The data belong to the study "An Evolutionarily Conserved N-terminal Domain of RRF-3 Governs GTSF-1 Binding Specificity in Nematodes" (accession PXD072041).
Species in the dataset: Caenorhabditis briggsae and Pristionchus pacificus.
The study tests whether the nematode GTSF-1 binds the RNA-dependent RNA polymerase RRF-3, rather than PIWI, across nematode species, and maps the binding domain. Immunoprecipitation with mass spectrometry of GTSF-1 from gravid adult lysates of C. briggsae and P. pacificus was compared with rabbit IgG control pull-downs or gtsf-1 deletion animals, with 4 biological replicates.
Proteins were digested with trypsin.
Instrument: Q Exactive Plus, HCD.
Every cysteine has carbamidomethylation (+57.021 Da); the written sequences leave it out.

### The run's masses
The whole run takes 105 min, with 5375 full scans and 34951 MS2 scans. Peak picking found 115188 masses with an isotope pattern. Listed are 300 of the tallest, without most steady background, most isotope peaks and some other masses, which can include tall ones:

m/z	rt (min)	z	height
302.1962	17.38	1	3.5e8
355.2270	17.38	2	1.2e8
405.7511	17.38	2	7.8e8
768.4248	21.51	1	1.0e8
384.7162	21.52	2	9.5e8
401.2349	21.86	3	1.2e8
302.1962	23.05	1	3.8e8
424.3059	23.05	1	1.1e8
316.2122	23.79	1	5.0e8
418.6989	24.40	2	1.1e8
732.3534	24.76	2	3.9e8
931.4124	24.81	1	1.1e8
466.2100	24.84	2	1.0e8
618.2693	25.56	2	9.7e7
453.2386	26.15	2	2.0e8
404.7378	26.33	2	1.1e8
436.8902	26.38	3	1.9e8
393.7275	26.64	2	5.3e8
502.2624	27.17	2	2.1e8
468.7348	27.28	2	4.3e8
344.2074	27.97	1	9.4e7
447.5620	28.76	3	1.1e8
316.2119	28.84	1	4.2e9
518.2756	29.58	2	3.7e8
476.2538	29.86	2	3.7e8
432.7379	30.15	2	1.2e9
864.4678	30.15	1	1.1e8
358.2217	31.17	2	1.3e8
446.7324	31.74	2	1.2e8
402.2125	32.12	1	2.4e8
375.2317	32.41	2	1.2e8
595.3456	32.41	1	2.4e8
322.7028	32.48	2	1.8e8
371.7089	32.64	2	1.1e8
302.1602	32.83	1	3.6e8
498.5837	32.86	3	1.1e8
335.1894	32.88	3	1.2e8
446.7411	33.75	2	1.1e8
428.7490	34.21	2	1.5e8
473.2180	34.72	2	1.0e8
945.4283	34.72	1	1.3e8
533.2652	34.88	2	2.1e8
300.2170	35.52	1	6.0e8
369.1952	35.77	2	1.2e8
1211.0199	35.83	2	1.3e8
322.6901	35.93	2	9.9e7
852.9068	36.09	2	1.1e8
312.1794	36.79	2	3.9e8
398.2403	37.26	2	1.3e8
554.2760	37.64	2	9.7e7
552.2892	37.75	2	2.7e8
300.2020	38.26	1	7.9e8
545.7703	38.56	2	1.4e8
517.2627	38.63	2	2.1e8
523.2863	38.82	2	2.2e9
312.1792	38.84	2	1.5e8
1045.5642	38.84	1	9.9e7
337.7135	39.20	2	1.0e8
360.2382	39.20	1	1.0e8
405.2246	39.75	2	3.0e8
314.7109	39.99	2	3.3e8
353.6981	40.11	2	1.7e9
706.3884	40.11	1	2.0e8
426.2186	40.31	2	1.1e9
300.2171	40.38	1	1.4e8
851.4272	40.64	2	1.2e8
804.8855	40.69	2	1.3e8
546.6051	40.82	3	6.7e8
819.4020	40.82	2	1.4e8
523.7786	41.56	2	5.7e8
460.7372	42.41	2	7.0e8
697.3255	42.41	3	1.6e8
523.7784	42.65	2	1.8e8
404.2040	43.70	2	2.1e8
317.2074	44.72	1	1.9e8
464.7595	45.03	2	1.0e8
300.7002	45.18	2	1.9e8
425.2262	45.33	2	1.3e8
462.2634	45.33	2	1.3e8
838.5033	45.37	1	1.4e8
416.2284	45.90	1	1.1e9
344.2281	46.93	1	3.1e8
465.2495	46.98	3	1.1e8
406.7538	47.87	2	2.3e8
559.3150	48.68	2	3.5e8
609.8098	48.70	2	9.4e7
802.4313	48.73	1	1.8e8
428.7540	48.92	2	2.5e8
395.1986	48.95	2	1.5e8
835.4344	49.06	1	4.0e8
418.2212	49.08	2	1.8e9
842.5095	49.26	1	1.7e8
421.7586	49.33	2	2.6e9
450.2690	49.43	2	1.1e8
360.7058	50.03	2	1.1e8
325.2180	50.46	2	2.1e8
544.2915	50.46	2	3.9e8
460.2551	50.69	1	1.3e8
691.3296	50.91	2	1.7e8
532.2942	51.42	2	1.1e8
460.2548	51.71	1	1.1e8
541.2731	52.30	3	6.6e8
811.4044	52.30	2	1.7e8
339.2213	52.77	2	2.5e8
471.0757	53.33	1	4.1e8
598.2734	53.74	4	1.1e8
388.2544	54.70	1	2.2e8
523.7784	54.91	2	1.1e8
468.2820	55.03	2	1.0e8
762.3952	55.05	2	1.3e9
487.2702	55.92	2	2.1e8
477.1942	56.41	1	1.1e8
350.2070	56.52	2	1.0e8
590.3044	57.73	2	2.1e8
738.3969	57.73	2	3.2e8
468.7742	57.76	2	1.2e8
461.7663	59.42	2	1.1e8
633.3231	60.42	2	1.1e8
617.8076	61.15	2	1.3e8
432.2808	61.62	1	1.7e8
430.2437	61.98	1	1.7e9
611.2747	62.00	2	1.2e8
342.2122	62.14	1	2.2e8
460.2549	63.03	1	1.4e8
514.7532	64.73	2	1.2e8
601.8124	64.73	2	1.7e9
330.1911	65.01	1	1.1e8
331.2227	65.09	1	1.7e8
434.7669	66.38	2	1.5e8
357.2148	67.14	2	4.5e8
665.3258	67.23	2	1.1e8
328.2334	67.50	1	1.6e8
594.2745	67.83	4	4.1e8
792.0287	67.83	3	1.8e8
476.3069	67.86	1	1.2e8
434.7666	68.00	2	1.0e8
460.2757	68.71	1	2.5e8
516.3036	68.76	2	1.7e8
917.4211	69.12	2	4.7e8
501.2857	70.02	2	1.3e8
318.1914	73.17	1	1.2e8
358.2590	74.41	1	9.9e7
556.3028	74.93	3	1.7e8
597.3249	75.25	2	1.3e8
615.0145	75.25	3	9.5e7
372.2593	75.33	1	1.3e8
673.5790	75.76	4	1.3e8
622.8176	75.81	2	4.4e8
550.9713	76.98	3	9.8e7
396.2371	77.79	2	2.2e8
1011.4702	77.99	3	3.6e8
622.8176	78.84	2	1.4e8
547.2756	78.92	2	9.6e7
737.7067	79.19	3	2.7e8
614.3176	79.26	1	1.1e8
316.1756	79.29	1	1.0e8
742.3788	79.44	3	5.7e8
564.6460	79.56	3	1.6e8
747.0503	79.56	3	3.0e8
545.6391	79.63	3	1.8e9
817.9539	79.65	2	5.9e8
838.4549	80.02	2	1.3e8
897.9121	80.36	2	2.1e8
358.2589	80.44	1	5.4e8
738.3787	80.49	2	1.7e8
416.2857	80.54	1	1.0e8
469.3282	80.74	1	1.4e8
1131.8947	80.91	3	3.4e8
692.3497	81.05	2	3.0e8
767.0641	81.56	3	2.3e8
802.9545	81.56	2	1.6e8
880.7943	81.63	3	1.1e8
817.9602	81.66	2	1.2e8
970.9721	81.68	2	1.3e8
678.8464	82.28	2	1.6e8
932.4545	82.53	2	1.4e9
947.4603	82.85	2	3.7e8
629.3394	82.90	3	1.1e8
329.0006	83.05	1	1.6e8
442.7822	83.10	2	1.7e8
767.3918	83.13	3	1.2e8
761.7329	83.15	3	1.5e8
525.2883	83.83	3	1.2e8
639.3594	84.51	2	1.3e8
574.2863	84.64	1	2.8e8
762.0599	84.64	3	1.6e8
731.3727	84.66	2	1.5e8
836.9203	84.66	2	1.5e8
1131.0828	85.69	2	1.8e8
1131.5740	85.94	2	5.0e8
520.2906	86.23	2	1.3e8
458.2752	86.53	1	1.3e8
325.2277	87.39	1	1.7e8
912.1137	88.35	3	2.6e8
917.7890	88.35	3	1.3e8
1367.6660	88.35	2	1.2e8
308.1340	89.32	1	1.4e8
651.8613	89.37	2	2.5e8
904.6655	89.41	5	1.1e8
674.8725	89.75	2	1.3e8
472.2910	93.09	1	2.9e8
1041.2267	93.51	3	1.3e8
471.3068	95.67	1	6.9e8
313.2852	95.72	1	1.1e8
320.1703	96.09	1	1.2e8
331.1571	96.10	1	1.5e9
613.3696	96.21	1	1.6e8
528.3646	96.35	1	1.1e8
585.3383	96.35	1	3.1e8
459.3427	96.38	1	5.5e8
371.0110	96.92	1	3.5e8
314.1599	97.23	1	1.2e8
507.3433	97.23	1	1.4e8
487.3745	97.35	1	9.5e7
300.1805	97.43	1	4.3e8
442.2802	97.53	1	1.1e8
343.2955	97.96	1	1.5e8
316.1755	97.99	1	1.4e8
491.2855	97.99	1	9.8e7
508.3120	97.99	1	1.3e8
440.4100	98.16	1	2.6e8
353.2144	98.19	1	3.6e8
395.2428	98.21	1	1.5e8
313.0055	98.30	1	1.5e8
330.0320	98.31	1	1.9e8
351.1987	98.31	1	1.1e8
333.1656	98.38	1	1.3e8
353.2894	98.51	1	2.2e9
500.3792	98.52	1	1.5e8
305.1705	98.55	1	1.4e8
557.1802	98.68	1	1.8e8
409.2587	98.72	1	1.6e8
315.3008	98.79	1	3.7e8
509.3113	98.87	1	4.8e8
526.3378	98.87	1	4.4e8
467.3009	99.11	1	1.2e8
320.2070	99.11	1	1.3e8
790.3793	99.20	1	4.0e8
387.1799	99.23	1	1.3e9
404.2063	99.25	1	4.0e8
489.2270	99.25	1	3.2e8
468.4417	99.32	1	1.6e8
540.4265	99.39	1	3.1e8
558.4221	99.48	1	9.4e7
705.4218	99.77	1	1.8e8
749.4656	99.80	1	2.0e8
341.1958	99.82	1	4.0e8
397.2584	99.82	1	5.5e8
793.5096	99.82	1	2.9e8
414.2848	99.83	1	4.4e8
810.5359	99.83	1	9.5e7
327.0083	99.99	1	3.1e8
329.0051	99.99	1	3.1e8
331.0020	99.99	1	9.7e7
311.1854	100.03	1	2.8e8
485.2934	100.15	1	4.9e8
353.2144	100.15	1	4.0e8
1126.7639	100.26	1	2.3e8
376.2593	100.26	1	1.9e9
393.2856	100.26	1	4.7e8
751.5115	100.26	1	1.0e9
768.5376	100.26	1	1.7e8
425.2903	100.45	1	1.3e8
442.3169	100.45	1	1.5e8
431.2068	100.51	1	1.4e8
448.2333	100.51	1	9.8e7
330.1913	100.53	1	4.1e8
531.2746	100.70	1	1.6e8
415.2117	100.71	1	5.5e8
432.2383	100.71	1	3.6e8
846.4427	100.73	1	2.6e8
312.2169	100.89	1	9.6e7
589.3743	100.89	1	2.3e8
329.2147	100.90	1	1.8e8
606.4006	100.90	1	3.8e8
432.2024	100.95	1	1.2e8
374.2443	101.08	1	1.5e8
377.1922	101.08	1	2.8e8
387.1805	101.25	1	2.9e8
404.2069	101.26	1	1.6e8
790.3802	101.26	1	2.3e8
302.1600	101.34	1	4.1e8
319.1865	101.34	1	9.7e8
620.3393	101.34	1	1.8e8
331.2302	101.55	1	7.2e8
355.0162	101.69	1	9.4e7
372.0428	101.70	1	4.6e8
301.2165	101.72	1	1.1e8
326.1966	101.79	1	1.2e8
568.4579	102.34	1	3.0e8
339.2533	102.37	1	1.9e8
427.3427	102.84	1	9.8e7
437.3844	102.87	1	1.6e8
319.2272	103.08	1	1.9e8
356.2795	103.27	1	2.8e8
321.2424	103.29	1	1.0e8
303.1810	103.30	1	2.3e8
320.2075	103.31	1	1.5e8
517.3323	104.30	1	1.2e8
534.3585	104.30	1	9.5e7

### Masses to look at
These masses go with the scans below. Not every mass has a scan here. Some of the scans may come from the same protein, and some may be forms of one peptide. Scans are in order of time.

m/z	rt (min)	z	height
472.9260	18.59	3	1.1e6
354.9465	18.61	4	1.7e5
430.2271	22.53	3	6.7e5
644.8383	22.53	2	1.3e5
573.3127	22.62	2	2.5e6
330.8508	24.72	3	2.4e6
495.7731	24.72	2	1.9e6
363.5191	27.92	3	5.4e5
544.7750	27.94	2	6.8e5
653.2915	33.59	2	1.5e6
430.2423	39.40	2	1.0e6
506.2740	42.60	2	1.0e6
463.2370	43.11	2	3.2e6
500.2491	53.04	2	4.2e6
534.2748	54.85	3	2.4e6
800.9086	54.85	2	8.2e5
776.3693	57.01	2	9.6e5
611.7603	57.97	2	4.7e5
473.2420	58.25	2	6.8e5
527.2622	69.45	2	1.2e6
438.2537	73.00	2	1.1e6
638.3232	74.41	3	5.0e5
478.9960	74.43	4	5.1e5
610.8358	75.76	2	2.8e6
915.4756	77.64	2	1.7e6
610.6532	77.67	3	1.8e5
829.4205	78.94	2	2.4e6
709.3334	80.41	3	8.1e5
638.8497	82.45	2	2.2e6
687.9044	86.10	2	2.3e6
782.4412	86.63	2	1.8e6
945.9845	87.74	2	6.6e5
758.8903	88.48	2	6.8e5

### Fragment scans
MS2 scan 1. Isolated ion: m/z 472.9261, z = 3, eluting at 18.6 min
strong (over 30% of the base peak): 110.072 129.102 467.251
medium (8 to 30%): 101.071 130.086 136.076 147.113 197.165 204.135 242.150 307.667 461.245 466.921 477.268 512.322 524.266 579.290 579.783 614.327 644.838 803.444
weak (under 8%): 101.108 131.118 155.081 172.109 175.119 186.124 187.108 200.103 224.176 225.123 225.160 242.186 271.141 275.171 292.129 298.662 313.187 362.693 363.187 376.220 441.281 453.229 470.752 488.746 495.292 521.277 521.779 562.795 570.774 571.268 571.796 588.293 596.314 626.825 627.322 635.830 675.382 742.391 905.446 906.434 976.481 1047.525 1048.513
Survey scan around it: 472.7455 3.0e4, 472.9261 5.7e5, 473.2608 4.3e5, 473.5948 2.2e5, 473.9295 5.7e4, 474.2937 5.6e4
Sequences that fit: {"KLQAAYQHTTAGK": "secure"}
Protein: Copa-1 (WBGene00093474, A0A2A6BLS7, Pristionchus pacificus)
Peak identities: Imm-Q = 101.071, a1 = 101.108, Imm-H = 110.072, y1-H2O = 129.102, y1-NH3 = 130.086, Imm-Y = 136.076, y1 = 147.113, internal QA-CO = 172.109, y2-H2O = 186.124, y2-NH3 = 187.108, internal QA = 200.103, y2 = 204.135, b2-H2O = 224.176, b2-NH3 = 225.160, internal LQ = 242.150, b2 = 242.186, internal QAA = 271.141, y3 = 275.171, internal YQ = 292.129, y6-H2O++ = 298.662, y6++ = 307.667, internal LQA = 313.187, y7-H2O++ = 362.693, y7-NH3++ = 363.187, y4 = 376.220, b4 = 441.281, y8++ = 453.229, precursor-H2O+++ = 466.921, precursor-NH3+++ = 467.251, b8++ = 470.752, y5 = 477.268, y9++ = 488.746, b5-NH3 = 495.292, b5 = 512.322, b9++ = 521.277, b9++ iso1 = 521.779, y10++ = 524.266, b10-H2O++ = 562.795, b10++ = 571.796, y11-H2O++ = 579.290, y11-NH3++ = 579.783, y11++ = 588.293, y6-H2O = 596.314, y6 = 614.327, b12-H2O++ = 626.825, b12-NH3++ = 627.322, b12++ = 635.830, y12++ = 644.838, b6 = 675.382, y7 = 742.391, b7 = 803.444, y8 = 905.446, y9 = 976.481, y10 = 1047.525

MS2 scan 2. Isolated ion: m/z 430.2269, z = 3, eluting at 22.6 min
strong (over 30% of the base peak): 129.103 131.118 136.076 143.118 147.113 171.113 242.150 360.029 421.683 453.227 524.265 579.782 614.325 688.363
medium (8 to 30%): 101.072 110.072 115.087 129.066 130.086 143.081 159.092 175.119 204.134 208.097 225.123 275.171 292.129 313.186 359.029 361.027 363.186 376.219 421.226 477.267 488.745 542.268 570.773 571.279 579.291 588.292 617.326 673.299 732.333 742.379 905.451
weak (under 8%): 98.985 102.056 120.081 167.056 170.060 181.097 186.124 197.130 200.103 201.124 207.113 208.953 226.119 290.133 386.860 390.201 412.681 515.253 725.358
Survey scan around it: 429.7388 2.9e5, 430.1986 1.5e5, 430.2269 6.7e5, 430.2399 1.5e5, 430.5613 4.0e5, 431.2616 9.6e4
Against scan 1, this peptide measures about 128.10 Da lighter. Recurring here: scan 1's y5, y6, y7, y8, y8++, y9++, y10++ and y11++. Moved by the same mass: scan 1's b4 to 313.186 (b3 here).
Sequences that fit: {"LQAAYQHTTAGK": "secure"}
Protein: Copa-1 (WBGene00093474, A0A2A6BLS7, Pristionchus pacificus)
Peak identities: Imm-Q = 101.072, Imm-H = 110.072, internal AA-CO = 115.087, internal AG = 129.066, y1-H2O = 129.103, y1-NH3 = 130.086, Imm-Y = 136.076, internal AA = 143.081, y1 = 147.113, y2-H2O = 186.124, internal QA = 200.103, y2 = 204.134, b2-NH3 = 225.123, b2 = 242.150, y3 = 275.171, internal YQ = 292.129, b3 = 313.186, y7-NH3++ = 363.186, y4 = 376.219, y8++ = 453.227, y5 = 477.267, y9++ = 488.745, y10-H2O++ = 515.253, y10++ = 524.265, y11-H2O++ = 579.291, y11-NH3++ = 579.782, y11++ = 588.292, y6 = 614.325, y7-NH3 = 725.358, y7 = 742.379, y8 = 905.451

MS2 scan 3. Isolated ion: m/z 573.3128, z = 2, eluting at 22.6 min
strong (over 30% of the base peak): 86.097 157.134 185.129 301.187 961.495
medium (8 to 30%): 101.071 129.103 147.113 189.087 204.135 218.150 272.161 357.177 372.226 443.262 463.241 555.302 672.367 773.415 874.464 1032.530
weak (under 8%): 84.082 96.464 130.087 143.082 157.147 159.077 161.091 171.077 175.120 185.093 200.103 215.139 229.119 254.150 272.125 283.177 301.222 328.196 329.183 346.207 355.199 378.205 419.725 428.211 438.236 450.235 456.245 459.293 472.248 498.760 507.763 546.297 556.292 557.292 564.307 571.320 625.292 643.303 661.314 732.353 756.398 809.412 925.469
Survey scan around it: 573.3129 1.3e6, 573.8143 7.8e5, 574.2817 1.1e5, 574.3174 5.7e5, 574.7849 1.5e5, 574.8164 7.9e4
Sequences that fit: {"LASTTTQAAPGK": "secure"}
Protein: Copa-1 (WBGene00093474, A0A2A6BLS7, Pristionchus pacificus)
Peak identities: Imm-K-NH3 = 84.082, Imm-L/I = 86.097, Imm-Q = 101.071, y1-H2O = 129.103, y1-NH3 = 130.087, internal AA = 143.082, y1 = 147.113, a2 = 157.134, internal AS = 159.077, internal ST-CO = 161.091, internal ST-H2O = 171.077, b2 = 185.129, internal ST = 189.087, internal QA = 200.103, y2 = 204.135, b3-H2O = 254.150, b3 = 272.161, y3-H2O = 283.177, y3 = 301.187, b4-H2O = 355.199, y4 = 372.226, y8-H2O++ = 378.205, y5 = 443.262, b5-H2O = 456.245, y10-H2O++ = 472.248, y11-H2O++ = 507.763, b6-H2O = 557.292, precursor-H2O++ = 564.307, y6 = 571.320, y7 = 672.367, y8 = 773.415, y9 = 874.464, b10-NH3 = 925.469, y10 = 961.495, y11 = 1032.530

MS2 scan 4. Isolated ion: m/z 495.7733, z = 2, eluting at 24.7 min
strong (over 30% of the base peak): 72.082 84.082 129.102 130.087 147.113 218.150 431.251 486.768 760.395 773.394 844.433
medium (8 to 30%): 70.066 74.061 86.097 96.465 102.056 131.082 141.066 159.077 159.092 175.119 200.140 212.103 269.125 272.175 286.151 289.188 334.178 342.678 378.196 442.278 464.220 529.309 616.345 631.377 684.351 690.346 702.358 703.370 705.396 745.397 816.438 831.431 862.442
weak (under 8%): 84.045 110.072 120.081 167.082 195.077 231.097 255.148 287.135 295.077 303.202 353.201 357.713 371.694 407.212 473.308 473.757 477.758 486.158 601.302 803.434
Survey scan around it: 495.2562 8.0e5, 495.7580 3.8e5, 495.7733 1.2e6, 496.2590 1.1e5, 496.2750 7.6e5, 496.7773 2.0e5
Sequences that fit: {"ERPAFTAAK": "secure"}
Protein: Copa-1 (WBGene00093474, A0A2A6BLS7, Pristionchus pacificus)
Peak identities: Imm-P = 70.066, Imm-T = 74.061, Imm-E-H2O = 84.045, Imm-K-NH3 = 84.082, a1 = 102.056, Imm-F = 120.081, y1-H2O = 129.102, y1-NH3 = 130.087, y1 = 147.113, y2-H2O = 200.140, y2 = 218.150, b2-NH3 = 269.125, b2 = 286.151, y3 = 289.188, b6-H2O++ = 342.678, y7++ = 353.201, b7-H2O++ = 378.196, y8++ = 431.251, precursor-H2O++ = 486.768, b6-H2O = 684.351, b6 = 702.358, y7 = 705.396, a7 = 745.397, b7 = 773.394, a8 = 816.438, b8 = 844.433

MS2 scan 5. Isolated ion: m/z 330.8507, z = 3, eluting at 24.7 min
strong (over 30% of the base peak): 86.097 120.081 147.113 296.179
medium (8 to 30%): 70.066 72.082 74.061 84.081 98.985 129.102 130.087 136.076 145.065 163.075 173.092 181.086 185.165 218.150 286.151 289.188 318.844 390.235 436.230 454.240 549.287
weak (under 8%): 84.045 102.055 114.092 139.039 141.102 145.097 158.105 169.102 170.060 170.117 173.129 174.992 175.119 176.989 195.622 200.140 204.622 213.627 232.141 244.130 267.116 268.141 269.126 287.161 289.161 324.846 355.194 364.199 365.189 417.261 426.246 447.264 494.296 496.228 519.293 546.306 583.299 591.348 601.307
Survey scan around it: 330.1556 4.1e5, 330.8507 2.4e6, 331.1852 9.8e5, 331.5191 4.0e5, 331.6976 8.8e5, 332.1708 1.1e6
Same neutral mass as scan 4, at another charge and at about the same time. Recurring here: that scan's b2, y1, y2 and y3.
Sequences that fit: {"ERPAFTAAK": "secure"}
Protein: Copa-1 (WBGene00093474, A0A2A6BLS7, Pristionchus pacificus)
Peak identities: Imm-P = 70.066, y1++ = 74.061, Imm-E-H2O = 84.045, Imm-K-NH3 = 84.081, a1 = 102.055, Imm-F = 120.081, y1-H2O = 129.102, y1-NH3 = 130.087, y3++ = 145.097, y1 = 147.113, internal TA = 173.092, y4++ = 195.622, y2-H2O = 200.140, y2 = 218.150, internal TAA = 244.130, b2-H2O = 268.141, b2-NH3 = 269.126, b2 = 286.151, y3 = 289.188, precursor-H2O+++ = 324.846, b3-H2O = 365.189, y4 = 390.235, a4 = 426.246, b4-H2O = 436.230, b4 = 454.240, y5-H2O = 519.293, b5-H2O = 583.299, b5 = 601.307

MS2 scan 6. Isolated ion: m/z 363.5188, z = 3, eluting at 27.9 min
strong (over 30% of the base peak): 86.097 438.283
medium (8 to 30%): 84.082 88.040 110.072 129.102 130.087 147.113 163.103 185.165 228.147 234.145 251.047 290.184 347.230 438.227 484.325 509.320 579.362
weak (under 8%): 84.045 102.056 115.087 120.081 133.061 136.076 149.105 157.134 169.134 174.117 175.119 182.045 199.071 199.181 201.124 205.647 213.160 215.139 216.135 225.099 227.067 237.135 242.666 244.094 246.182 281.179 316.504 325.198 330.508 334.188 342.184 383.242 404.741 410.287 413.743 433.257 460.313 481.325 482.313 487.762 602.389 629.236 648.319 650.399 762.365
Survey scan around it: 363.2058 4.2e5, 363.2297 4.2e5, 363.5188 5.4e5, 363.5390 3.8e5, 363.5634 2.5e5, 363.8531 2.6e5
Sequences that fit: {"DM[Oxidation]SHAALISK": "secure"}
Protein: Copa-1 (WBGene00093474, A0A2A6BLS7, Pristionchus pacificus)
Peak identities: Imm-K-NH3 = 84.082, Imm-L/I = 86.097, a1 = 88.040, Imm-H = 110.072, y1-H2O = 129.102, y1-NH3 = 130.087, y1 = 147.113, y3++ = 174.117, b2-CH4SO = 199.071, y2-H2O = 216.135, y2 = 234.145, precursor-CH4SO+++ = 342.184, y3 = 347.230, y8-H2O++ = 404.741, y8++ = 413.743, y4 = 460.313, y6 = 602.389, b6 = 629.236
Likely interfering peptide: RAPLAPVHVK (3+, m/z 363.23): b2 = 228.147, y2 = 246.182, b3 = 325.198, y3 = 383.242, b4 = 438.283, b5 = 509.320, y5 = 579.362, y6 = 650.399

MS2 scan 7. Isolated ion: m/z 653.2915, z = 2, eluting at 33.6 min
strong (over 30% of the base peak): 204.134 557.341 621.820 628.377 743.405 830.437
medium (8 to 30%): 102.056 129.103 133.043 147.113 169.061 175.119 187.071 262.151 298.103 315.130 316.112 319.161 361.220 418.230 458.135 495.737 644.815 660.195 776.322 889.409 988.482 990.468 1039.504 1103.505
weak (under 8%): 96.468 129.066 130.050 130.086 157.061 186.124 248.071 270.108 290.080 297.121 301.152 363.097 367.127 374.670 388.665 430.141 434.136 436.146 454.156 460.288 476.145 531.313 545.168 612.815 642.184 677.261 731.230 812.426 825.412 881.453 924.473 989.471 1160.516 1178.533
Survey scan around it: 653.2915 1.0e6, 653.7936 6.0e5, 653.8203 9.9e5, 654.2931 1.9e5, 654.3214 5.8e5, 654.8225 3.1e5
Sequences that fit: {"EGECSDAPVVSR": "secure"}
Protein: Copa-1 (WBGene00093474, A0A2A6BLS7, Pristionchus pacificus)
Peak identities: a1 = 102.056, Imm-C(cam) = 133.043, b2-H2O = 169.061, y1 = 175.119, b2 = 187.071, internal CS = 248.071, y2 = 262.151, internal EC = 290.080, b3-H2O = 298.103, b3 = 316.112, y3 = 361.220, internal CSD = 363.097, internal GECS = 434.136, b4-H2O = 458.135, y4 = 460.288, b4 = 476.145, y9++ = 495.737, b5-H2O = 545.168, y5 = 557.341, y6 = 628.377, b6-H2O = 660.195, b7-H2O = 731.230, y7 = 743.405, y8-H2O = 812.426, y8 = 830.437, y9 = 990.468
Likely interfering peptide: RDEM[Oxidation]EVIVDGK (2+, m/z 653.82): y1 = 147.113, y2 = 204.134, y3 = 319.161, y4 = 418.230, y5 = 531.313, b5 = 677.261, b6 = 776.322, b7 = 889.409, b8 = 988.482, b9 = 1103.505

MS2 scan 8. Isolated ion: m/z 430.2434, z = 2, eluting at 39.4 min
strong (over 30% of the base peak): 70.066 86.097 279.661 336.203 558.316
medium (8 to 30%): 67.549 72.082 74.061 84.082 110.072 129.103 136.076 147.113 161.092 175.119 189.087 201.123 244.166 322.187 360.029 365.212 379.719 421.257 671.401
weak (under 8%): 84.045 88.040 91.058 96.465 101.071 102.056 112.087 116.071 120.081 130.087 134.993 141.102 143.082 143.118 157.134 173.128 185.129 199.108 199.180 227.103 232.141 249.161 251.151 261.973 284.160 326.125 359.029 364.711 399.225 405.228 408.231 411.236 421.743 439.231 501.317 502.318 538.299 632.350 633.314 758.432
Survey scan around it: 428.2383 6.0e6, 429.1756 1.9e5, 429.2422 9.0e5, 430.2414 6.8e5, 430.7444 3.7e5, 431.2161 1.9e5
Sequences that fit: {"TSLHVFR": "secure"}
Protein: Copa-1 (WBGene00093474, A0A2A6BLS7, Pristionchus pacificus)
Peak identities: Imm-V = 72.082, a1 = 74.061, Imm-L/I = 86.097, Imm-H = 110.072, Imm-R-NH3 = 112.087, Imm-F = 120.081, a2 = 161.092, internal SL-CO = 173.128, y1 = 175.119, b2 = 189.087, internal SL = 201.123, internal LH = 251.151, y4++ = 279.661, b3-H2O = 284.160, y2 = 322.187, y5++ = 336.203, y6++ = 379.719, a4 = 411.236, y3 = 421.257, b4 = 439.231, b5 = 538.299, y4 = 558.316, y5 = 671.401, y6 = 758.432

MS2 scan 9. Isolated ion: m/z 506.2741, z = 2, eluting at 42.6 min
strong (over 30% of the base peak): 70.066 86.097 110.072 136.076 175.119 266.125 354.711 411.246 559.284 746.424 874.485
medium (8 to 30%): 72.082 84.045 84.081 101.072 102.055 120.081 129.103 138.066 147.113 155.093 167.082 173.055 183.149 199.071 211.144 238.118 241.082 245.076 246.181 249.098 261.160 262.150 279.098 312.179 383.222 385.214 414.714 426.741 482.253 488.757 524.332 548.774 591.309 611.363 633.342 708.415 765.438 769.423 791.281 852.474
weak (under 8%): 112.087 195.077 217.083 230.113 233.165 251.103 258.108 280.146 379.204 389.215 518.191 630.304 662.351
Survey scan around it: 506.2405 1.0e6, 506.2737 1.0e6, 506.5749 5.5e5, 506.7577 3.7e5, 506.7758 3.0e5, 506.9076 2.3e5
Sequences that fit: {"HQLMIVDR": "secure"}
Protein: Copa-1 (WBGene00093474, A0A2A6BLS7, Pristionchus pacificus)
Peak identities: Imm-V = 72.082, Imm-Q-NH3 = 84.045, Imm-L/I = 86.097, Imm-Q = 101.072, Imm-H = 110.072, Imm-R-NH3 = 112.087, y1 = 175.119, b2-NH3 = 249.098, b2 = 266.125, y3 = 389.215, y5 = 633.342, y6 = 746.424, y7 = 874.485
Likely interfering peptide: QEYDESGPSIVHR (3+, m/z 506.24): b2 = 258.108, y2 = 312.179, y3 = 411.246, y4 = 524.332, y5 = 611.363, y6 = 708.415, y7 = 765.438, y8 = 852.474

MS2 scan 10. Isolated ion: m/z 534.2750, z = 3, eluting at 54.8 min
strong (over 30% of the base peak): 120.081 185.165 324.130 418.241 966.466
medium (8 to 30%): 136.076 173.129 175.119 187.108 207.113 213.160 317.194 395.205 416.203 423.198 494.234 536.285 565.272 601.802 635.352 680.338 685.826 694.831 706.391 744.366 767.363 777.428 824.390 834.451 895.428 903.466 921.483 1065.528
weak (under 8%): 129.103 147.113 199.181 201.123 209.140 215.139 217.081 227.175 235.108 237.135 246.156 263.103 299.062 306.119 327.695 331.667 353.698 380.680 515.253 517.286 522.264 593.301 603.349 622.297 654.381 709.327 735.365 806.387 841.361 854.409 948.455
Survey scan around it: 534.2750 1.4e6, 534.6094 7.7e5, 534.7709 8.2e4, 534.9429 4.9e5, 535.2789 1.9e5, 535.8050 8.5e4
Sequences that fit: {"LVADHVAAGSFDTAAR": "secure"}
Protein: Copa-1 (WBGene00093474, A0A2A6BLS7, Pristionchus pacificus)
Peak identities: Imm-F = 120.081, y1 = 175.119, a2 = 185.165, internal SF-CO = 207.113, internal HV-CO = 209.140, b2 = 213.160, internal DT = 217.081, internal SF = 235.108, internal HV = 237.135, y2 = 246.156, internal FD = 263.103, y3 = 317.194, internal ADH = 324.130, y6-H2O++ = 331.667, b7++ = 353.698, y4 = 418.241, internal VADH = 423.198, y5-H2O = 515.253, b5 = 536.285, y12++ = 601.802, b6 = 635.352, y6 = 680.338, y14-H2O++ = 685.826, y14++ = 694.831, b7 = 706.391, y15-H2O++ = 735.365, y15++ = 744.366, y7 = 767.363, b8 = 777.428, y8-H2O = 806.387, y8 = 824.390, b9 = 834.451, y9 = 895.428, b10-H2O = 903.466, b10 = 921.483, y10-H2O = 948.455, y10 = 966.466, y11 = 1065.528

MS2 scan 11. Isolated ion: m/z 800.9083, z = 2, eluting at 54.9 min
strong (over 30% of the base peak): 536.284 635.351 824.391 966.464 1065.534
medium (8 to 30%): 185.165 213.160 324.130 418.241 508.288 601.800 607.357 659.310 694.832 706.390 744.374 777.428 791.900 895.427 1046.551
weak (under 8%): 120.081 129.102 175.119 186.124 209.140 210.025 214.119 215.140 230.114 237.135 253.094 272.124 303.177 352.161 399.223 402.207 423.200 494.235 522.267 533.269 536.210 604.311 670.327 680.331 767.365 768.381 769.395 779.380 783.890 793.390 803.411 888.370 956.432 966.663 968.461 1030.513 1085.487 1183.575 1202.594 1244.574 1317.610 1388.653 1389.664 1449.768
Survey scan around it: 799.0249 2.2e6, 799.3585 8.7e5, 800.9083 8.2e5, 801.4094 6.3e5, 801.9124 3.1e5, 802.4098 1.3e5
The same neutral mass as scan 10, at another charge and at about the same time. Shared peaks include that scan's y7, y8, y9, y10, y11, y12++, y14++ and y15++.
Sequences that fit: {"LVADHVAAGSFDTAAR": "secure"}
Protein: Copa-1 (WBGene00093474, A0A2A6BLS7, Pristionchus pacificus)
Peak identities: Imm-F = 120.081, y1 = 175.119, a2 = 185.165, internal HV-CO = 209.140, b2 = 213.160, internal HV = 237.135, internal DH = 253.094, internal ADH = 324.130, internal DHV = 352.161, b4 = 399.223, y4 = 418.241, internal VADH = 423.200, a5 = 508.288, y5 = 533.269, b5 = 536.284, y12++ = 601.800, a6 = 607.357, b6 = 635.351, y13++ = 659.310, y6 = 680.331, y14++ = 694.832, b7 = 706.390, y15++ = 744.374, y7 = 767.365, b8 = 777.428, precursor-H2O++ = 791.900, y8 = 824.391, y9 = 895.427, y10 = 966.464, y11 = 1065.534, b12 = 1183.575, y12 = 1202.594, y13 = 1317.610, y14 = 1388.653, y14 iso1 = 1389.664

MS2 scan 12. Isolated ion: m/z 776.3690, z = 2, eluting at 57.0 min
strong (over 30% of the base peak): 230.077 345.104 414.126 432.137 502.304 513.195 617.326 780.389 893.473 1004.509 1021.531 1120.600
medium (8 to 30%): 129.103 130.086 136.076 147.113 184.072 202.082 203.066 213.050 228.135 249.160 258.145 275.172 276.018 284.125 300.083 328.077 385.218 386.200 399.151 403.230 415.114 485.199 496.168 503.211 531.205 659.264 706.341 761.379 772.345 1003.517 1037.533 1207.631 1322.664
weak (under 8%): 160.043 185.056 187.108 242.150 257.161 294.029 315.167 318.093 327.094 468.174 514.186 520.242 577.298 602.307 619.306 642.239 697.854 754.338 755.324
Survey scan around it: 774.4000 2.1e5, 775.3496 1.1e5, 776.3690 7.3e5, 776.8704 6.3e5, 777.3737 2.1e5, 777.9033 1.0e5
Sequences that fit: {"NDDSVQLYDVQQK": "secure"}
Protein: Copa-1 (WBGene00093474, A0A2A6BLS7, Pristionchus pacificus)
Peak identities: y1-H2O = 129.103, y1-NH3 = 130.086, Imm-Y = 136.076, y1 = 147.113, internal DS-H2O = 185.056, internal SV = 187.108, a2 = 202.082, internal DS = 203.066, b2-NH3 = 213.050, internal VQ = 228.135, b2 = 230.077, internal QL = 242.150, y2-H2O = 257.161, y2-NH3 = 258.145, y2 = 275.172, internal DDS-H2O = 300.083, internal SVQ = 315.167, internal DDS = 318.093, b3-H2O = 327.094, b3-NH3 = 328.077, b3 = 345.104, y3-H2O = 385.218, y3-NH3 = 386.200, y3 = 403.230, b4-H2O = 414.126, b4-NH3 = 415.114, b4 = 432.137, y4 = 502.304, a5 = 503.211, b5-H2O = 513.195, internal QLYD = 520.242, b5 = 531.205, y5 = 617.326, b6-NH3 = 642.239, b6 = 659.264, b7-H2O = 754.338, b7-NH3 = 755.324, b7 = 772.345, y6 = 780.389, y7 = 893.473, y8-H2O = 1003.517, y8-NH3 = 1004.509, y8 = 1021.531, y9 = 1120.600, y10 = 1207.631, y11 = 1322.664

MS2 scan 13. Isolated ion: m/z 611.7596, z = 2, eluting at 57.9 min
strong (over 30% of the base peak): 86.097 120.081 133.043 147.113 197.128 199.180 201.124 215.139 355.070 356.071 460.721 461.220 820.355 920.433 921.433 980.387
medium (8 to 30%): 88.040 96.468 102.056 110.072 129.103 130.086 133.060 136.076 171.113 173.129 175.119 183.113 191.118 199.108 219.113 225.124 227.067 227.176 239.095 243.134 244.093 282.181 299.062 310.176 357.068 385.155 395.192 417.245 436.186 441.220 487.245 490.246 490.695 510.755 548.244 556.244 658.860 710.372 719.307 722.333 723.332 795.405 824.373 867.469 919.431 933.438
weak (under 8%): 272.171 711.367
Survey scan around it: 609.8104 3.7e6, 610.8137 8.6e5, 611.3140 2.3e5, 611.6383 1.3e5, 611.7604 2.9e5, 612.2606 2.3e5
Sequences that fit: {"ELCTYDMYK": "secure"}
Protein: Copa-1 (WBGene00093474, A0A2A6BLS7, Pristionchus pacificus)
Peak identities: Imm-L/I = 86.097, Imm-D = 88.040, a1 = 102.056, y1-H2O = 129.103, y1-NH3 = 130.086, Imm-C(cam) = 133.043, Imm-Y = 136.076, y1 = 147.113, a2 = 215.139, b2-H2O = 225.124, b2 = 243.134, y2 = 310.176, b3-H2O = 385.155, y3 = 441.220, y7++ = 490.695, y4 = 556.244, y5 = 719.307, y6 = 820.355, y7 = 980.387

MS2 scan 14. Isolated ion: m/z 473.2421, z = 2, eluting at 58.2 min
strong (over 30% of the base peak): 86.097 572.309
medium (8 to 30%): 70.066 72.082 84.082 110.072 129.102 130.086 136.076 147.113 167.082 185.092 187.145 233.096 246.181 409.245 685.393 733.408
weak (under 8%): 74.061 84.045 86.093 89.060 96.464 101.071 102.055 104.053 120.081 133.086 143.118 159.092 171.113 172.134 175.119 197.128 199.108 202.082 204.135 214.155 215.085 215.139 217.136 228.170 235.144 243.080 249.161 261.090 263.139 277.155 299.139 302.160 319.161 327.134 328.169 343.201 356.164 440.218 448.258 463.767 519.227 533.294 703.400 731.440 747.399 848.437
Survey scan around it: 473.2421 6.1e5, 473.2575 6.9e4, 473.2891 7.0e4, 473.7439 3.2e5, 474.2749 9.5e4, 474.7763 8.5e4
Sequences that fit: {"EMIYYVK": "secure"}
Protein: Copa-1 (WBGene00093474, A0A2A6BLS7, Pristionchus pacificus)
Peak identities: Imm-V = 72.082, Imm-E-H2O = 84.045, Imm-K-NH3 = 84.082, Imm-L/I = 86.097, a1 = 102.055, Imm-M = 104.053, y1-H2O = 129.102, y1-NH3 = 130.086, Imm-Y = 136.076, y1 = 147.113, y2-H2O = 228.170, a2 = 233.096, internal YV-CO = 235.144, b2-H2O = 243.080, y2 = 246.181, internal IY-CO = 249.161, b2 = 261.090, internal YV = 263.139, internal IY = 277.155, internal YY-CO = 299.139, internal YY = 327.134, y5++ = 343.201, b3-H2O = 356.164, y3 = 409.245, internal IYY = 440.218, b4-H2O = 519.227, y4 = 572.309, y5 = 685.393

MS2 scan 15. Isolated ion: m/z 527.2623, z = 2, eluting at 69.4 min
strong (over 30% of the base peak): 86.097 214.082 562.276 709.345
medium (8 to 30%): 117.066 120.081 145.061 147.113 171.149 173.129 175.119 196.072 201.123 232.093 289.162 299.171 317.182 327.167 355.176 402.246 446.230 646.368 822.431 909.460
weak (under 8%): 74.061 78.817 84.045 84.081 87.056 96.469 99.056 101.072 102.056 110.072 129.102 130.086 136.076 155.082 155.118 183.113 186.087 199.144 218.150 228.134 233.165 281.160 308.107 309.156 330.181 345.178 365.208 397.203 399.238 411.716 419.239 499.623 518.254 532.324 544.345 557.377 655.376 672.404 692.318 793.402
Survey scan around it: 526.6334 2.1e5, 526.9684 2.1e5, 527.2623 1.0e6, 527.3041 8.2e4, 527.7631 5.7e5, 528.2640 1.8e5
Sequences that fit: {"GSSLFCLNR": "secure"}
Protein: Copa-1 (WBGene00093474, A0A2A6BLS7, Pristionchus pacificus)
Peak identities: Imm-L/I = 86.097, Imm-N = 87.056, a2 = 117.066, Imm-F = 120.081, b2 = 145.061, internal SL-CO = 173.129, y1 = 175.119, internal SL-H2O = 183.113, internal SL = 201.123, b3-H2O = 214.082, internal LN = 228.134, b3 = 232.093, y2 = 289.162, internal FC = 308.107, a4 = 317.182, b4-H2O = 327.167, b4 = 345.178, y5++ = 355.176, y3 = 402.246, y6++ = 411.716, y7-H2O++ = 446.230, precursor-H2O++ = 518.254, y4 = 562.276, y5-NH3 = 692.318, y5 = 709.345, y6 = 822.431, y7 = 909.460

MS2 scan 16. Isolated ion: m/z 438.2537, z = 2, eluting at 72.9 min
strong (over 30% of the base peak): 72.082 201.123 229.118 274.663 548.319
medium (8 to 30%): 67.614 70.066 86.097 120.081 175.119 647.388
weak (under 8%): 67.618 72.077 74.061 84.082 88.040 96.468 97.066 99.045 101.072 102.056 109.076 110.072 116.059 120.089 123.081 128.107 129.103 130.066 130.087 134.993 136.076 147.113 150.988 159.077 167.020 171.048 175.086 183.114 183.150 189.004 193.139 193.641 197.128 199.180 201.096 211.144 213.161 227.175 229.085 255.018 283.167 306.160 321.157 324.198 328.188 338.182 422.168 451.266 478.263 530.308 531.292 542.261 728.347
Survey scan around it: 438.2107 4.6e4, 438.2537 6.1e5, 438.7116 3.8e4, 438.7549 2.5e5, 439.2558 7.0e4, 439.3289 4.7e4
Sequences that fit: {"DLVPLYR": "probable"}
Protein: Copa-1 (WBGene00093474, A0A2A6BLS7, Pristionchus pacificus)
Peak identities: Imm-P = 70.066, Imm-V = 72.082, Imm-L/I = 86.097, a1 = 88.040, Imm-Y = 136.076, y1 = 175.119, internal PL-CO = 183.150, internal VP = 197.128, a2 = 201.123, internal PL = 211.144, internal LV = 213.161, b2 = 229.118, y4++ = 274.663, y2-NH3 = 321.157, y5++ = 324.198, b3 = 328.188, y2 = 338.182, y3 = 451.266, y4-H2O = 530.308, y4-NH3 = 531.292, y4 = 548.319, y5 = 647.388

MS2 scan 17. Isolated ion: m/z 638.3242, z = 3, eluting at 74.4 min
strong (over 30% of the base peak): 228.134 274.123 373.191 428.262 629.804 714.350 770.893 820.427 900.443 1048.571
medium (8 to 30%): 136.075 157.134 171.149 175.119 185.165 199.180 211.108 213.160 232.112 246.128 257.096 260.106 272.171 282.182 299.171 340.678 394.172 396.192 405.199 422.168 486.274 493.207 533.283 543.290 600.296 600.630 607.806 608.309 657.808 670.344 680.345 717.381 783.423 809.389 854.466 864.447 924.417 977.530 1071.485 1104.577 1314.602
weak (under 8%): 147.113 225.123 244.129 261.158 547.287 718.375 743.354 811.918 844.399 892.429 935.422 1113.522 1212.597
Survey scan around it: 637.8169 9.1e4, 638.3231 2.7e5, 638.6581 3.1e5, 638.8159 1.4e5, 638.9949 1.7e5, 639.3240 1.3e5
Sequences that fit: {"ICVLLDKFDEHDGPVR": "secure"}
Protein: Copa-1 (WBGene00093474, A0A2A6BLS7, Pristionchus pacificus)
Peak identities: y1 = 175.119, internal VL-CO = 185.165, internal VL = 213.160, internal CV-CO = 232.112, internal DK = 244.129, a2 = 246.128, internal CV = 260.106, b2 = 274.123, y6++ = 340.678, b3 = 373.191, y7-H2O++ = 396.192, y7++ = 405.199, y4 = 428.262, b4 = 486.274, y5 = 543.290, y14+++ = 547.287, y10++ = 600.296, y15+++ = 600.630, b10-H2O++ = 608.309, y11++ = 657.808, y6 = 680.345, y12++ = 714.350, b12++ = 743.354, y13++ = 770.893, y7 = 809.389, y14-NH3++ = 811.918, y14++ = 820.427, y15++ = 900.443, y8 = 924.417, y9 = 1071.485, b9 = 1104.577, y11 = 1314.602
Likely interfering peptide: VQAIFPDGSLTK (2+, m/z 638.35): y1 = 147.113, b2 = 228.134, b3 = 299.171, y7 = 717.381, y8 = 864.447, y9 = 977.530, y10 = 1048.571

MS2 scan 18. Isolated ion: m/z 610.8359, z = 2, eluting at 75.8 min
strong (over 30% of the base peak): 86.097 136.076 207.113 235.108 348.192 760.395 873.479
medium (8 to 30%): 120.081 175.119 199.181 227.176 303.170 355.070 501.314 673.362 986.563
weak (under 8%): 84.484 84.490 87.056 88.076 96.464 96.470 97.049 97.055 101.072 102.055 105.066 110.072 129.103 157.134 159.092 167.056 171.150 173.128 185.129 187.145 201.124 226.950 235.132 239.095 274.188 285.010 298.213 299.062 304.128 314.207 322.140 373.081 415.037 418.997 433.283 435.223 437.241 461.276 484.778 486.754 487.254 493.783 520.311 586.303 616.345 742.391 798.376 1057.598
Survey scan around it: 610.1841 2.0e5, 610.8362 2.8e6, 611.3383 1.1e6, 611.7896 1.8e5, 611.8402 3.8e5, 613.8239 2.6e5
Sequences that fit: {"YALLSGDGGIVR": "secure"}
Protein: Copa-1 (WBGene00093474, A0A2A6BLS7, Pristionchus pacificus)
Peak identities: Imm-L/I = 86.097, Imm-Y = 136.076, internal AL-CO = 157.134, internal LS-CO = 173.128, y1 = 175.119, internal AL = 185.129, internal LL-CO = 199.181, internal LS = 201.124, a2 = 207.113, internal LL = 227.176, b2 = 235.108, y2 = 274.188, internal ALL = 298.213, internal LLS = 314.207, b3 = 348.192, a4 = 433.283, y9++ = 437.241, b4 = 461.276, y10-H2O++ = 484.778, y10++ = 493.783, y5 = 501.314, y6 = 616.345, y7 = 673.362, y8-H2O = 742.391, y8 = 760.395, y9 = 873.479, y10 = 986.563, y11 = 1057.598

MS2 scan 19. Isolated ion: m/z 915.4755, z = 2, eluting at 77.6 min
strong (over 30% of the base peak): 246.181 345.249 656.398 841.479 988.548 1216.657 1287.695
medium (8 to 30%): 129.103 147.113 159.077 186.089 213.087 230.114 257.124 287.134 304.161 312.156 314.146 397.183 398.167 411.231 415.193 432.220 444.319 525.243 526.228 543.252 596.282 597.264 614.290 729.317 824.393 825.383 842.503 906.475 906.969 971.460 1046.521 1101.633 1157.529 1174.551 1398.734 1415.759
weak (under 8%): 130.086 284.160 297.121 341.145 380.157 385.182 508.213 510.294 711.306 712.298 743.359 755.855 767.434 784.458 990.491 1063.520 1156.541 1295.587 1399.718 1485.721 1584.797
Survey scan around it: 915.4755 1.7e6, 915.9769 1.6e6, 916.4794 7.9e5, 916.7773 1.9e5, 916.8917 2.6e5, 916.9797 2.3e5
Sequences that fit: {"TGAGQQADLFGQPDVVVK": "secure"}
Protein: Copa-1 (WBGene00093474, A0A2A6BLS7, Pristionchus pacificus)
Peak identities: y1-H2O = 129.103, y1-NH3 = 130.086, y1 = 147.113, b2 = 159.077, internal GQ = 186.089, internal PD = 213.087, b3 = 230.114, y2 = 246.181, internal QQ = 257.124, b4 = 287.134, internal PDV = 312.156, internal GQQ = 314.146, internal QPD = 341.145, y3 = 345.249, internal AGQQ = 385.182, b5-H2O = 397.183, b5-NH3 = 398.167, b5 = 415.193, y4 = 444.319, internal PDVVV = 510.294, b6-H2O = 525.243, b6-NH3 = 526.228, b6 = 543.252, b7-H2O = 596.282, b7-NH3 = 597.264, b7 = 614.290, y6 = 656.398, b8-H2O = 711.306, b8 = 729.317, y7-NH3 = 767.434, y7 = 784.458, b9-H2O = 824.393, b9-NH3 = 825.383, y8 = 841.479, precursor-H2O++ = 906.475, precursor-NH3++ = 906.969, b10-H2O = 971.460, y9 = 988.548, y10 = 1101.633, b12-H2O = 1156.541, b12-NH3 = 1157.529, b12 = 1174.551, y11 = 1216.657, y12 = 1287.695, y13-NH3 = 1398.734, y13 = 1415.759

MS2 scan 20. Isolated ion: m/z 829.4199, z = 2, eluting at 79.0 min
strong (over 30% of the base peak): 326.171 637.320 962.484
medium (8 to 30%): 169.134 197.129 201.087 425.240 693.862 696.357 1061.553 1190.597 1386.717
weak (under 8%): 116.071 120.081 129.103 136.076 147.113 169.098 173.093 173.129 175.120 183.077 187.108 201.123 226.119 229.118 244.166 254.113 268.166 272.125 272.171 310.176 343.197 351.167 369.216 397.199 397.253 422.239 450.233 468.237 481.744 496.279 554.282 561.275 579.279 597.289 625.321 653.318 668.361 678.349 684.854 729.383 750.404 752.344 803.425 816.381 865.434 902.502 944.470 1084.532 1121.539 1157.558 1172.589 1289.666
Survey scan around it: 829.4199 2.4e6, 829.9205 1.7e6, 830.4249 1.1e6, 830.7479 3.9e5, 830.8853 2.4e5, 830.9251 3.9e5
Sequences that fit: {"EAAPVEVPIDPTEYK": "secure"}
Protein: Copa-1 (WBGene00093474, A0A2A6BLS7, Pristionchus pacificus)
Peak identities: y1-H2O = 129.103, Imm-Y = 136.076, y1 = 147.113, internal AP = 169.098, internal PV-CO = 169.134, a2 = 173.093, b2-H2O = 183.077, internal PV = 197.129, b2 = 201.087, internal VE-CO = 201.123, internal VE = 229.118, b3-H2O = 254.113, internal APV = 268.166, b3 = 272.125, y2 = 310.176, internal PVE = 326.171, b4-H2O = 351.167, internal PVEV = 425.240, b5-H2O = 450.233, y8++ = 481.744, b6-H2O = 579.279, b6 = 597.289, y5 = 637.320, internal PIDPTE = 653.318, a7 = 668.361, b7-H2O = 678.349, y12-H2O++ = 684.854, y12++ = 693.862, b7 = 696.357, y13++ = 729.383, y6 = 752.344, y7 = 865.434, y8-H2O = 944.470, y8 = 962.484, y9 = 1061.553, y10-H2O = 1172.589, y10 = 1190.597, y11 = 1289.666, y12 = 1386.717

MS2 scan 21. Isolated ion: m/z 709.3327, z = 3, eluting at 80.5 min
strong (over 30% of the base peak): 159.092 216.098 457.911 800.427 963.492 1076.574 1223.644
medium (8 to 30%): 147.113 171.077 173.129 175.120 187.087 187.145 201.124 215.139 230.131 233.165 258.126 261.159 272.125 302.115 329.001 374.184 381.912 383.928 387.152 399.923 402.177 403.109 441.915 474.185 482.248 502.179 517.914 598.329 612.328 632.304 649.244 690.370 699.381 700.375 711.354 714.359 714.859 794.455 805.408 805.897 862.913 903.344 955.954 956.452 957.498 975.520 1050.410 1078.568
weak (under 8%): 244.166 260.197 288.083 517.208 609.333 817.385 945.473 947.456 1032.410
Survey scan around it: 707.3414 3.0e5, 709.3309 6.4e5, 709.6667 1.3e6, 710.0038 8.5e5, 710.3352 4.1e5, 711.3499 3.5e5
Sequences that fit: {"SGAWDDDGVFIYTTSNHIK": "secure"}
Protein: Copa-1 (WBGene00093474, A0A2A6BLS7, Pristionchus pacificus)
Peak identities: y1 = 147.113, Imm-W = 159.092, b3 = 216.098, internal AW-CO = 230.131, internal FI-CO = 233.165, internal AW = 258.126, y2 = 260.197, internal FI = 261.159, internal DGV = 272.125, internal DDG = 288.083, internal WD = 302.115, a4 = 374.184, internal DDGV = 387.152, b4 = 402.177, internal DDDG = 403.109, y8++ = 482.248, b5 = 517.208, y5 = 598.329, y10++ = 612.328, y12++ = 690.370, y6 = 699.381, y7 = 800.427, y14++ = 805.408, y15++ = 862.913, b9 = 903.344, y8-H2O = 945.473, y16++ = 955.954, y16++ iso1 = 956.452, y8 = 963.492, b10-H2O = 1032.410, b10 = 1050.410, y9 = 1076.574, y10 = 1223.644

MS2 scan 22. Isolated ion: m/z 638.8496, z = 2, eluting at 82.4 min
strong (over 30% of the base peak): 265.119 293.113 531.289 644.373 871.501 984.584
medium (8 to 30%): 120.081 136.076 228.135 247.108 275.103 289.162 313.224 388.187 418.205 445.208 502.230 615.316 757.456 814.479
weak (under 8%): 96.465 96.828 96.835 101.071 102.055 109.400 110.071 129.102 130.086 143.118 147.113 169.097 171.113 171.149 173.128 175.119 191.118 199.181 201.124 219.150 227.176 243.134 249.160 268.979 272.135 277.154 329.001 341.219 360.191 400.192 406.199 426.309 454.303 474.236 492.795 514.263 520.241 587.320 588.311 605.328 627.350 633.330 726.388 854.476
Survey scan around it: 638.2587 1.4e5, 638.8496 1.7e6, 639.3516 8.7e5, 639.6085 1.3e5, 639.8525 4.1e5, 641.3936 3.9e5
Sequences that fit: {"EYLGGLLLENR": "secure"}
Protein: Copa-1 (WBGene00093474, A0A2A6BLS7, Pristionchus pacificus)
Peak identities: a1 = 102.055, Imm-Y = 136.076, internal LG-CO = 143.118, internal LG = 171.113, y1 = 175.119, internal LL-CO = 199.181, internal LL = 227.176, internal LGG = 228.135, internal LE = 243.134, internal YL-CO = 249.160, a2 = 265.119, y2-NH3 = 272.135, b2-H2O = 275.103, internal YL = 277.154, y2 = 289.162, b2 = 293.113, internal LGGL = 341.219, b3-H2O = 388.187, y3-H2O = 400.192, b3 = 406.199, y3 = 418.205, b4-H2O = 445.208, y9++ = 492.795, b5-H2O = 502.230, y4-NH3 = 514.263, b5 = 520.241, y4 = 531.289, a6 = 605.328, b6-H2O = 615.316, y5-NH3 = 627.350, b6 = 633.330, y5 = 644.373, y6 = 757.456, y7 = 814.479, y8-NH3 = 854.476, y8 = 871.501, y9 = 984.584

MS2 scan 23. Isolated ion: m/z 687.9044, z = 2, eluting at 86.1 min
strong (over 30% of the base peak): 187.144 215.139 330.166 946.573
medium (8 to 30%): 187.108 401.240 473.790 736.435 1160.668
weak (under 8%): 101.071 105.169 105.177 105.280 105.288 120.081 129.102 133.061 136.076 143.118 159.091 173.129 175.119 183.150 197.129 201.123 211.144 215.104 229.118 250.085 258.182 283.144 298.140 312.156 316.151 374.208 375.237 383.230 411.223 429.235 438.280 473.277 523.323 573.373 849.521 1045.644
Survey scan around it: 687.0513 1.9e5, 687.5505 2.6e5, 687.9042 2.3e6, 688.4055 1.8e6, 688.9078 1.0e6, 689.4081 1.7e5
Sequences that fit: {"TLDVPLYVVTVR": "secure"}
Protein: Copa-1 (WBGene00093474, A0A2A6BLS7, Pristionchus pacificus)
Peak identities: Imm-Y = 136.076, internal VT-CO = 173.129, y1 = 175.119, internal PL-CO = 183.150, internal DV-CO = 187.108, a2 = 187.144, b2-H2O = 197.129, internal VT = 201.123, internal PL = 211.144, internal DV = 215.104, b2 = 215.139, internal LD = 229.118, b3-H2O = 312.156, b3 = 330.166, internal PLY = 374.208, y3 = 375.237, a4 = 401.240, b4-H2O = 411.223, b4 = 429.235, internal VPLY = 473.277, y8++ = 473.790, y9++ = 523.323, y5 = 573.373, y6 = 736.435, y7 = 849.521, y8 = 946.573, y9 = 1045.644, y10 = 1160.668

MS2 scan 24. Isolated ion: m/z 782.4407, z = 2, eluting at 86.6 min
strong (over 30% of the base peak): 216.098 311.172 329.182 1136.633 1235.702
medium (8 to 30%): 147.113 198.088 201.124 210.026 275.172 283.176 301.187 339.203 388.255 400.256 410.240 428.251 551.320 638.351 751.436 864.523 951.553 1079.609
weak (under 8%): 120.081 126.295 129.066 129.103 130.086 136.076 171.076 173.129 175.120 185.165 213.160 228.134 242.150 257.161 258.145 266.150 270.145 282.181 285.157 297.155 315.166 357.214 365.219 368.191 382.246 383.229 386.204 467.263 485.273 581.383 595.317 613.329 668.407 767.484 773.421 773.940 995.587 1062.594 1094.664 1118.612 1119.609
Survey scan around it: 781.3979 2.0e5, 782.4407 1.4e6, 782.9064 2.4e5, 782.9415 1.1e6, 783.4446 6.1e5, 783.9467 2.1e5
Sequences that fit: {"GASLVGQSIISYLQK": "secure"}
Protein: Copa-1 (WBGene00093474, A0A2A6BLS7, Pristionchus pacificus)
Peak identities: b2 = 129.066, y1-H2O = 129.103, y1-NH3 = 130.086, Imm-Y = 136.076, y1 = 147.113, internal SL-CO = 173.129, internal LV-CO = 185.165, b3-H2O = 198.088, internal SL = 201.124, internal LV = 213.160, b3 = 216.098, internal LQ = 242.150, y2-H2O = 257.161, y2-NH3 = 258.145, y2 = 275.172, internal VGQ = 285.157, a4 = 301.187, b4-H2O = 311.172, b4 = 329.182, internal SLVG = 357.214, internal GQSI = 386.204, y3 = 388.255, a5 = 400.256, b5-H2O = 410.240, b5 = 428.251, b6-H2O = 467.263, b6 = 485.273, y4 = 551.320, b7-H2O = 595.317, b7 = 613.329, y5 = 638.351, y6 = 751.436, y7 = 864.523, y8 = 951.553, y9-NH3 = 1062.594, y9 = 1079.609, y10-H2O = 1118.612, y10-NH3 = 1119.609, y10 = 1136.633, y11 = 1235.702

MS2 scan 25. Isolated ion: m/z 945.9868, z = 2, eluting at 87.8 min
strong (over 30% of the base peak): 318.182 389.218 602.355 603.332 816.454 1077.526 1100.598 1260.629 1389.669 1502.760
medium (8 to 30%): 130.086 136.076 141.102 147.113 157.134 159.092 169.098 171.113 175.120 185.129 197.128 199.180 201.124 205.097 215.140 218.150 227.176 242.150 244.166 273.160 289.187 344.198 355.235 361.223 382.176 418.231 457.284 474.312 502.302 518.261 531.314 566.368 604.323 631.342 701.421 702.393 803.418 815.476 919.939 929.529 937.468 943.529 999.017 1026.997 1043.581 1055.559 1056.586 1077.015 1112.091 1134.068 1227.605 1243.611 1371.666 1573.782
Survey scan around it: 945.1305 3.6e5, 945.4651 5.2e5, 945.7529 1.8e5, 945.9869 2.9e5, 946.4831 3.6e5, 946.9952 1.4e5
Sequences that fit: {"FGLALECGNLDVALEAAK": "secure"}
Protein: Copa-1 (WBGene00093474, A0A2A6BLS7, Pristionchus pacificus)
Peak identities: y1-NH3 = 130.086, y1 = 147.113, internal LA-CO = 157.134, internal GL = 171.113, internal LA = 185.129, y2-NH3 = 201.124, b2 = 205.097, y2 = 218.150, internal GLA = 242.150, y3 = 289.187, b3 = 318.182, internal GLAL = 355.235, a4 = 361.223, b4 = 389.218, y4 = 418.231, a5 = 474.312, b5 = 502.302, y5 = 531.314, y6 = 602.355, b6 = 631.342, y7 = 701.421, y8 = 816.454, y9 = 929.529, precursor-NH3++ = 937.468, y10 = 1043.581, y11 = 1100.598, y12-NH3 = 1243.611, y12 = 1260.629, y13-H2O = 1371.666, y13 = 1389.669, y14 = 1502.760, y15 = 1573.782

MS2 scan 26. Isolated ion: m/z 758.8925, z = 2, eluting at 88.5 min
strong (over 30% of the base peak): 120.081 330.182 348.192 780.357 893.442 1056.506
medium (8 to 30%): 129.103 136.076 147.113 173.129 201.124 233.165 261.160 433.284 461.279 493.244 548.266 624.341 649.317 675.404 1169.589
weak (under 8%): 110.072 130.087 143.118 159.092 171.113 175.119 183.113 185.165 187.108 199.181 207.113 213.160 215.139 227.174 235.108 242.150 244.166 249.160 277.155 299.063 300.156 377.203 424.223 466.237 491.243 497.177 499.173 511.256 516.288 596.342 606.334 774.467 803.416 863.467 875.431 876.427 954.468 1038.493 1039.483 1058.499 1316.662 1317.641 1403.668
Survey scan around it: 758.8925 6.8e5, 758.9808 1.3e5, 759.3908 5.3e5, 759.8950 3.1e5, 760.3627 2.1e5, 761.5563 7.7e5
Sequences that fit: {"LSFLYLMTGNTEK": "secure"}
Protein: Copa-1 (WBGene00093474, A0A2A6BLS7, Pristionchus pacificus)
Peak identities: Imm-F = 120.081, y1-H2O = 129.103, y1-NH3 = 130.087, Imm-Y = 136.076, y1 = 147.113, a2 = 173.129, b2-H2O = 183.113, b2 = 201.124, internal SF-CO = 207.113, internal FL-CO = 233.165, internal SF = 235.108, internal LY-CO = 249.160, internal FL = 261.160, internal LY = 277.155, b3-H2O = 330.182, b3 = 348.192, y3 = 377.203, internal FLY = 424.223, a4 = 433.284, b4 = 461.279, y4 = 491.243, internal SFLY = 511.256, y5 = 548.266, a5 = 596.342, b5-H2O = 606.334, b5 = 624.341, y6 = 649.317, y7 = 780.357, y8-H2O = 875.431, y8 = 893.442, y9-H2O = 1038.493, y9-NH3 = 1039.483, y9 = 1056.506, y10 = 1169.589, y11 = 1316.662

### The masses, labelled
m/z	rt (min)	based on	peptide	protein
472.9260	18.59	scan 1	KLQAAYQHTTAGK	Copa-1 (A0A2A6BLS7)
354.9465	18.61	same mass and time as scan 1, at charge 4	KLQAAYQHTTAGK	Copa-1 (A0A2A6BLS7)
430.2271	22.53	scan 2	LQAAYQHTTAGK	Copa-1 (A0A2A6BLS7)
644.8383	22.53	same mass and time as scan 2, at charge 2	LQAAYQHTTAGK	Copa-1 (A0A2A6BLS7)
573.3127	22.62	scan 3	LASTTTQAAPGK	Copa-1 (A0A2A6BLS7)
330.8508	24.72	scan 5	ERPAFTAAK	Copa-1 (A0A2A6BLS7)
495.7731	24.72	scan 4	ERPAFTAAK	Copa-1 (A0A2A6BLS7)
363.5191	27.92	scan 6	DM[Oxidation]SHAALISK	Copa-1 (A0A2A6BLS7)
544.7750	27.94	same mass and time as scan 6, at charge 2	DM[Oxidation]SHAALISK	Copa-1 (A0A2A6BLS7)
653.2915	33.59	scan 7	EGECSDAPVVSR	Copa-1 (A0A2A6BLS7)
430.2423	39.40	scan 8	TSLHVFR	Copa-1 (A0A2A6BLS7)
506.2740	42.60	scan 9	HQLMIVDR	Copa-1 (A0A2A6BLS7)
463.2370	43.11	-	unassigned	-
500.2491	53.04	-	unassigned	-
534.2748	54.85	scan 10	LVADHVAAGSFDTAAR	Copa-1 (A0A2A6BLS7)
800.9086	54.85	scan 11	LVADHVAAGSFDTAAR	Copa-1 (A0A2A6BLS7)
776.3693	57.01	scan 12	NDDSVQLYDVQQK	Copa-1 (A0A2A6BLS7)
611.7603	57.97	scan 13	ELCTYDMYK	Copa-1 (A0A2A6BLS7)
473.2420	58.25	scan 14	EMIYYVK	Copa-1 (A0A2A6BLS7)
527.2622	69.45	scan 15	GSSLFCLNR	Copa-1 (A0A2A6BLS7)
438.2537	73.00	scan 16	DLVPLYR	Copa-1 (A0A2A6BLS7)
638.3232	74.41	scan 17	ICVLLDKFDEHDGPVR	Copa-1 (A0A2A6BLS7)
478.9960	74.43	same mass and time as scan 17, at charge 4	ICVLLDKFDEHDGPVR	Copa-1 (A0A2A6BLS7)
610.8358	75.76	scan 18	YALLSGDGGIVR	Copa-1 (A0A2A6BLS7)
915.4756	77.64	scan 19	TGAGQQADLFGQPDVVVK	Copa-1 (A0A2A6BLS7)
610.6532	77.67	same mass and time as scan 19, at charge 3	TGAGQQADLFGQPDVVVK	Copa-1 (A0A2A6BLS7)
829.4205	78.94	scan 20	EAAPVEVPIDPTEYK	Copa-1 (A0A2A6BLS7)
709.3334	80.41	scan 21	SGAWDDDGVFIYTTSNHIK	Copa-1 (A0A2A6BLS7)
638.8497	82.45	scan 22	EYLGGLLLENR	Copa-1 (A0A2A6BLS7)
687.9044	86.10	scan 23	TLDVPLYVVTVR	Copa-1 (A0A2A6BLS7)
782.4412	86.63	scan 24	GASLVGQSIISYLQK	Copa-1 (A0A2A6BLS7)
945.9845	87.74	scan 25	FGLALECGNLDVALEAAK	Copa-1 (A0A2A6BLS7)
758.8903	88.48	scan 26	LSFLYLMTGNTEK	Copa-1 (A0A2A6BLS7)

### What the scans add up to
- Scans 1, 2, 3, 4, 5, 6, 7, 8, 9, 10, 11, 12, 13, 14, 15, 16, 17, 18, 19, 20, 21, 22, 23, 24, 25 and 26: 24 peptides of Copa-1 (WBGene00093474, A0A2A6BLS7, Pristionchus pacificus). These scans cover residues 361-376, 501-518, 602-608, 651-666, 718-726, 731-742, 799-811, 830-847, 863-929, 948-962, 980-997, 1034-1046, 1153-1164, 1252-1267, 1335-1347, 1385-1395 and 1511-1517 of its 1564 residues.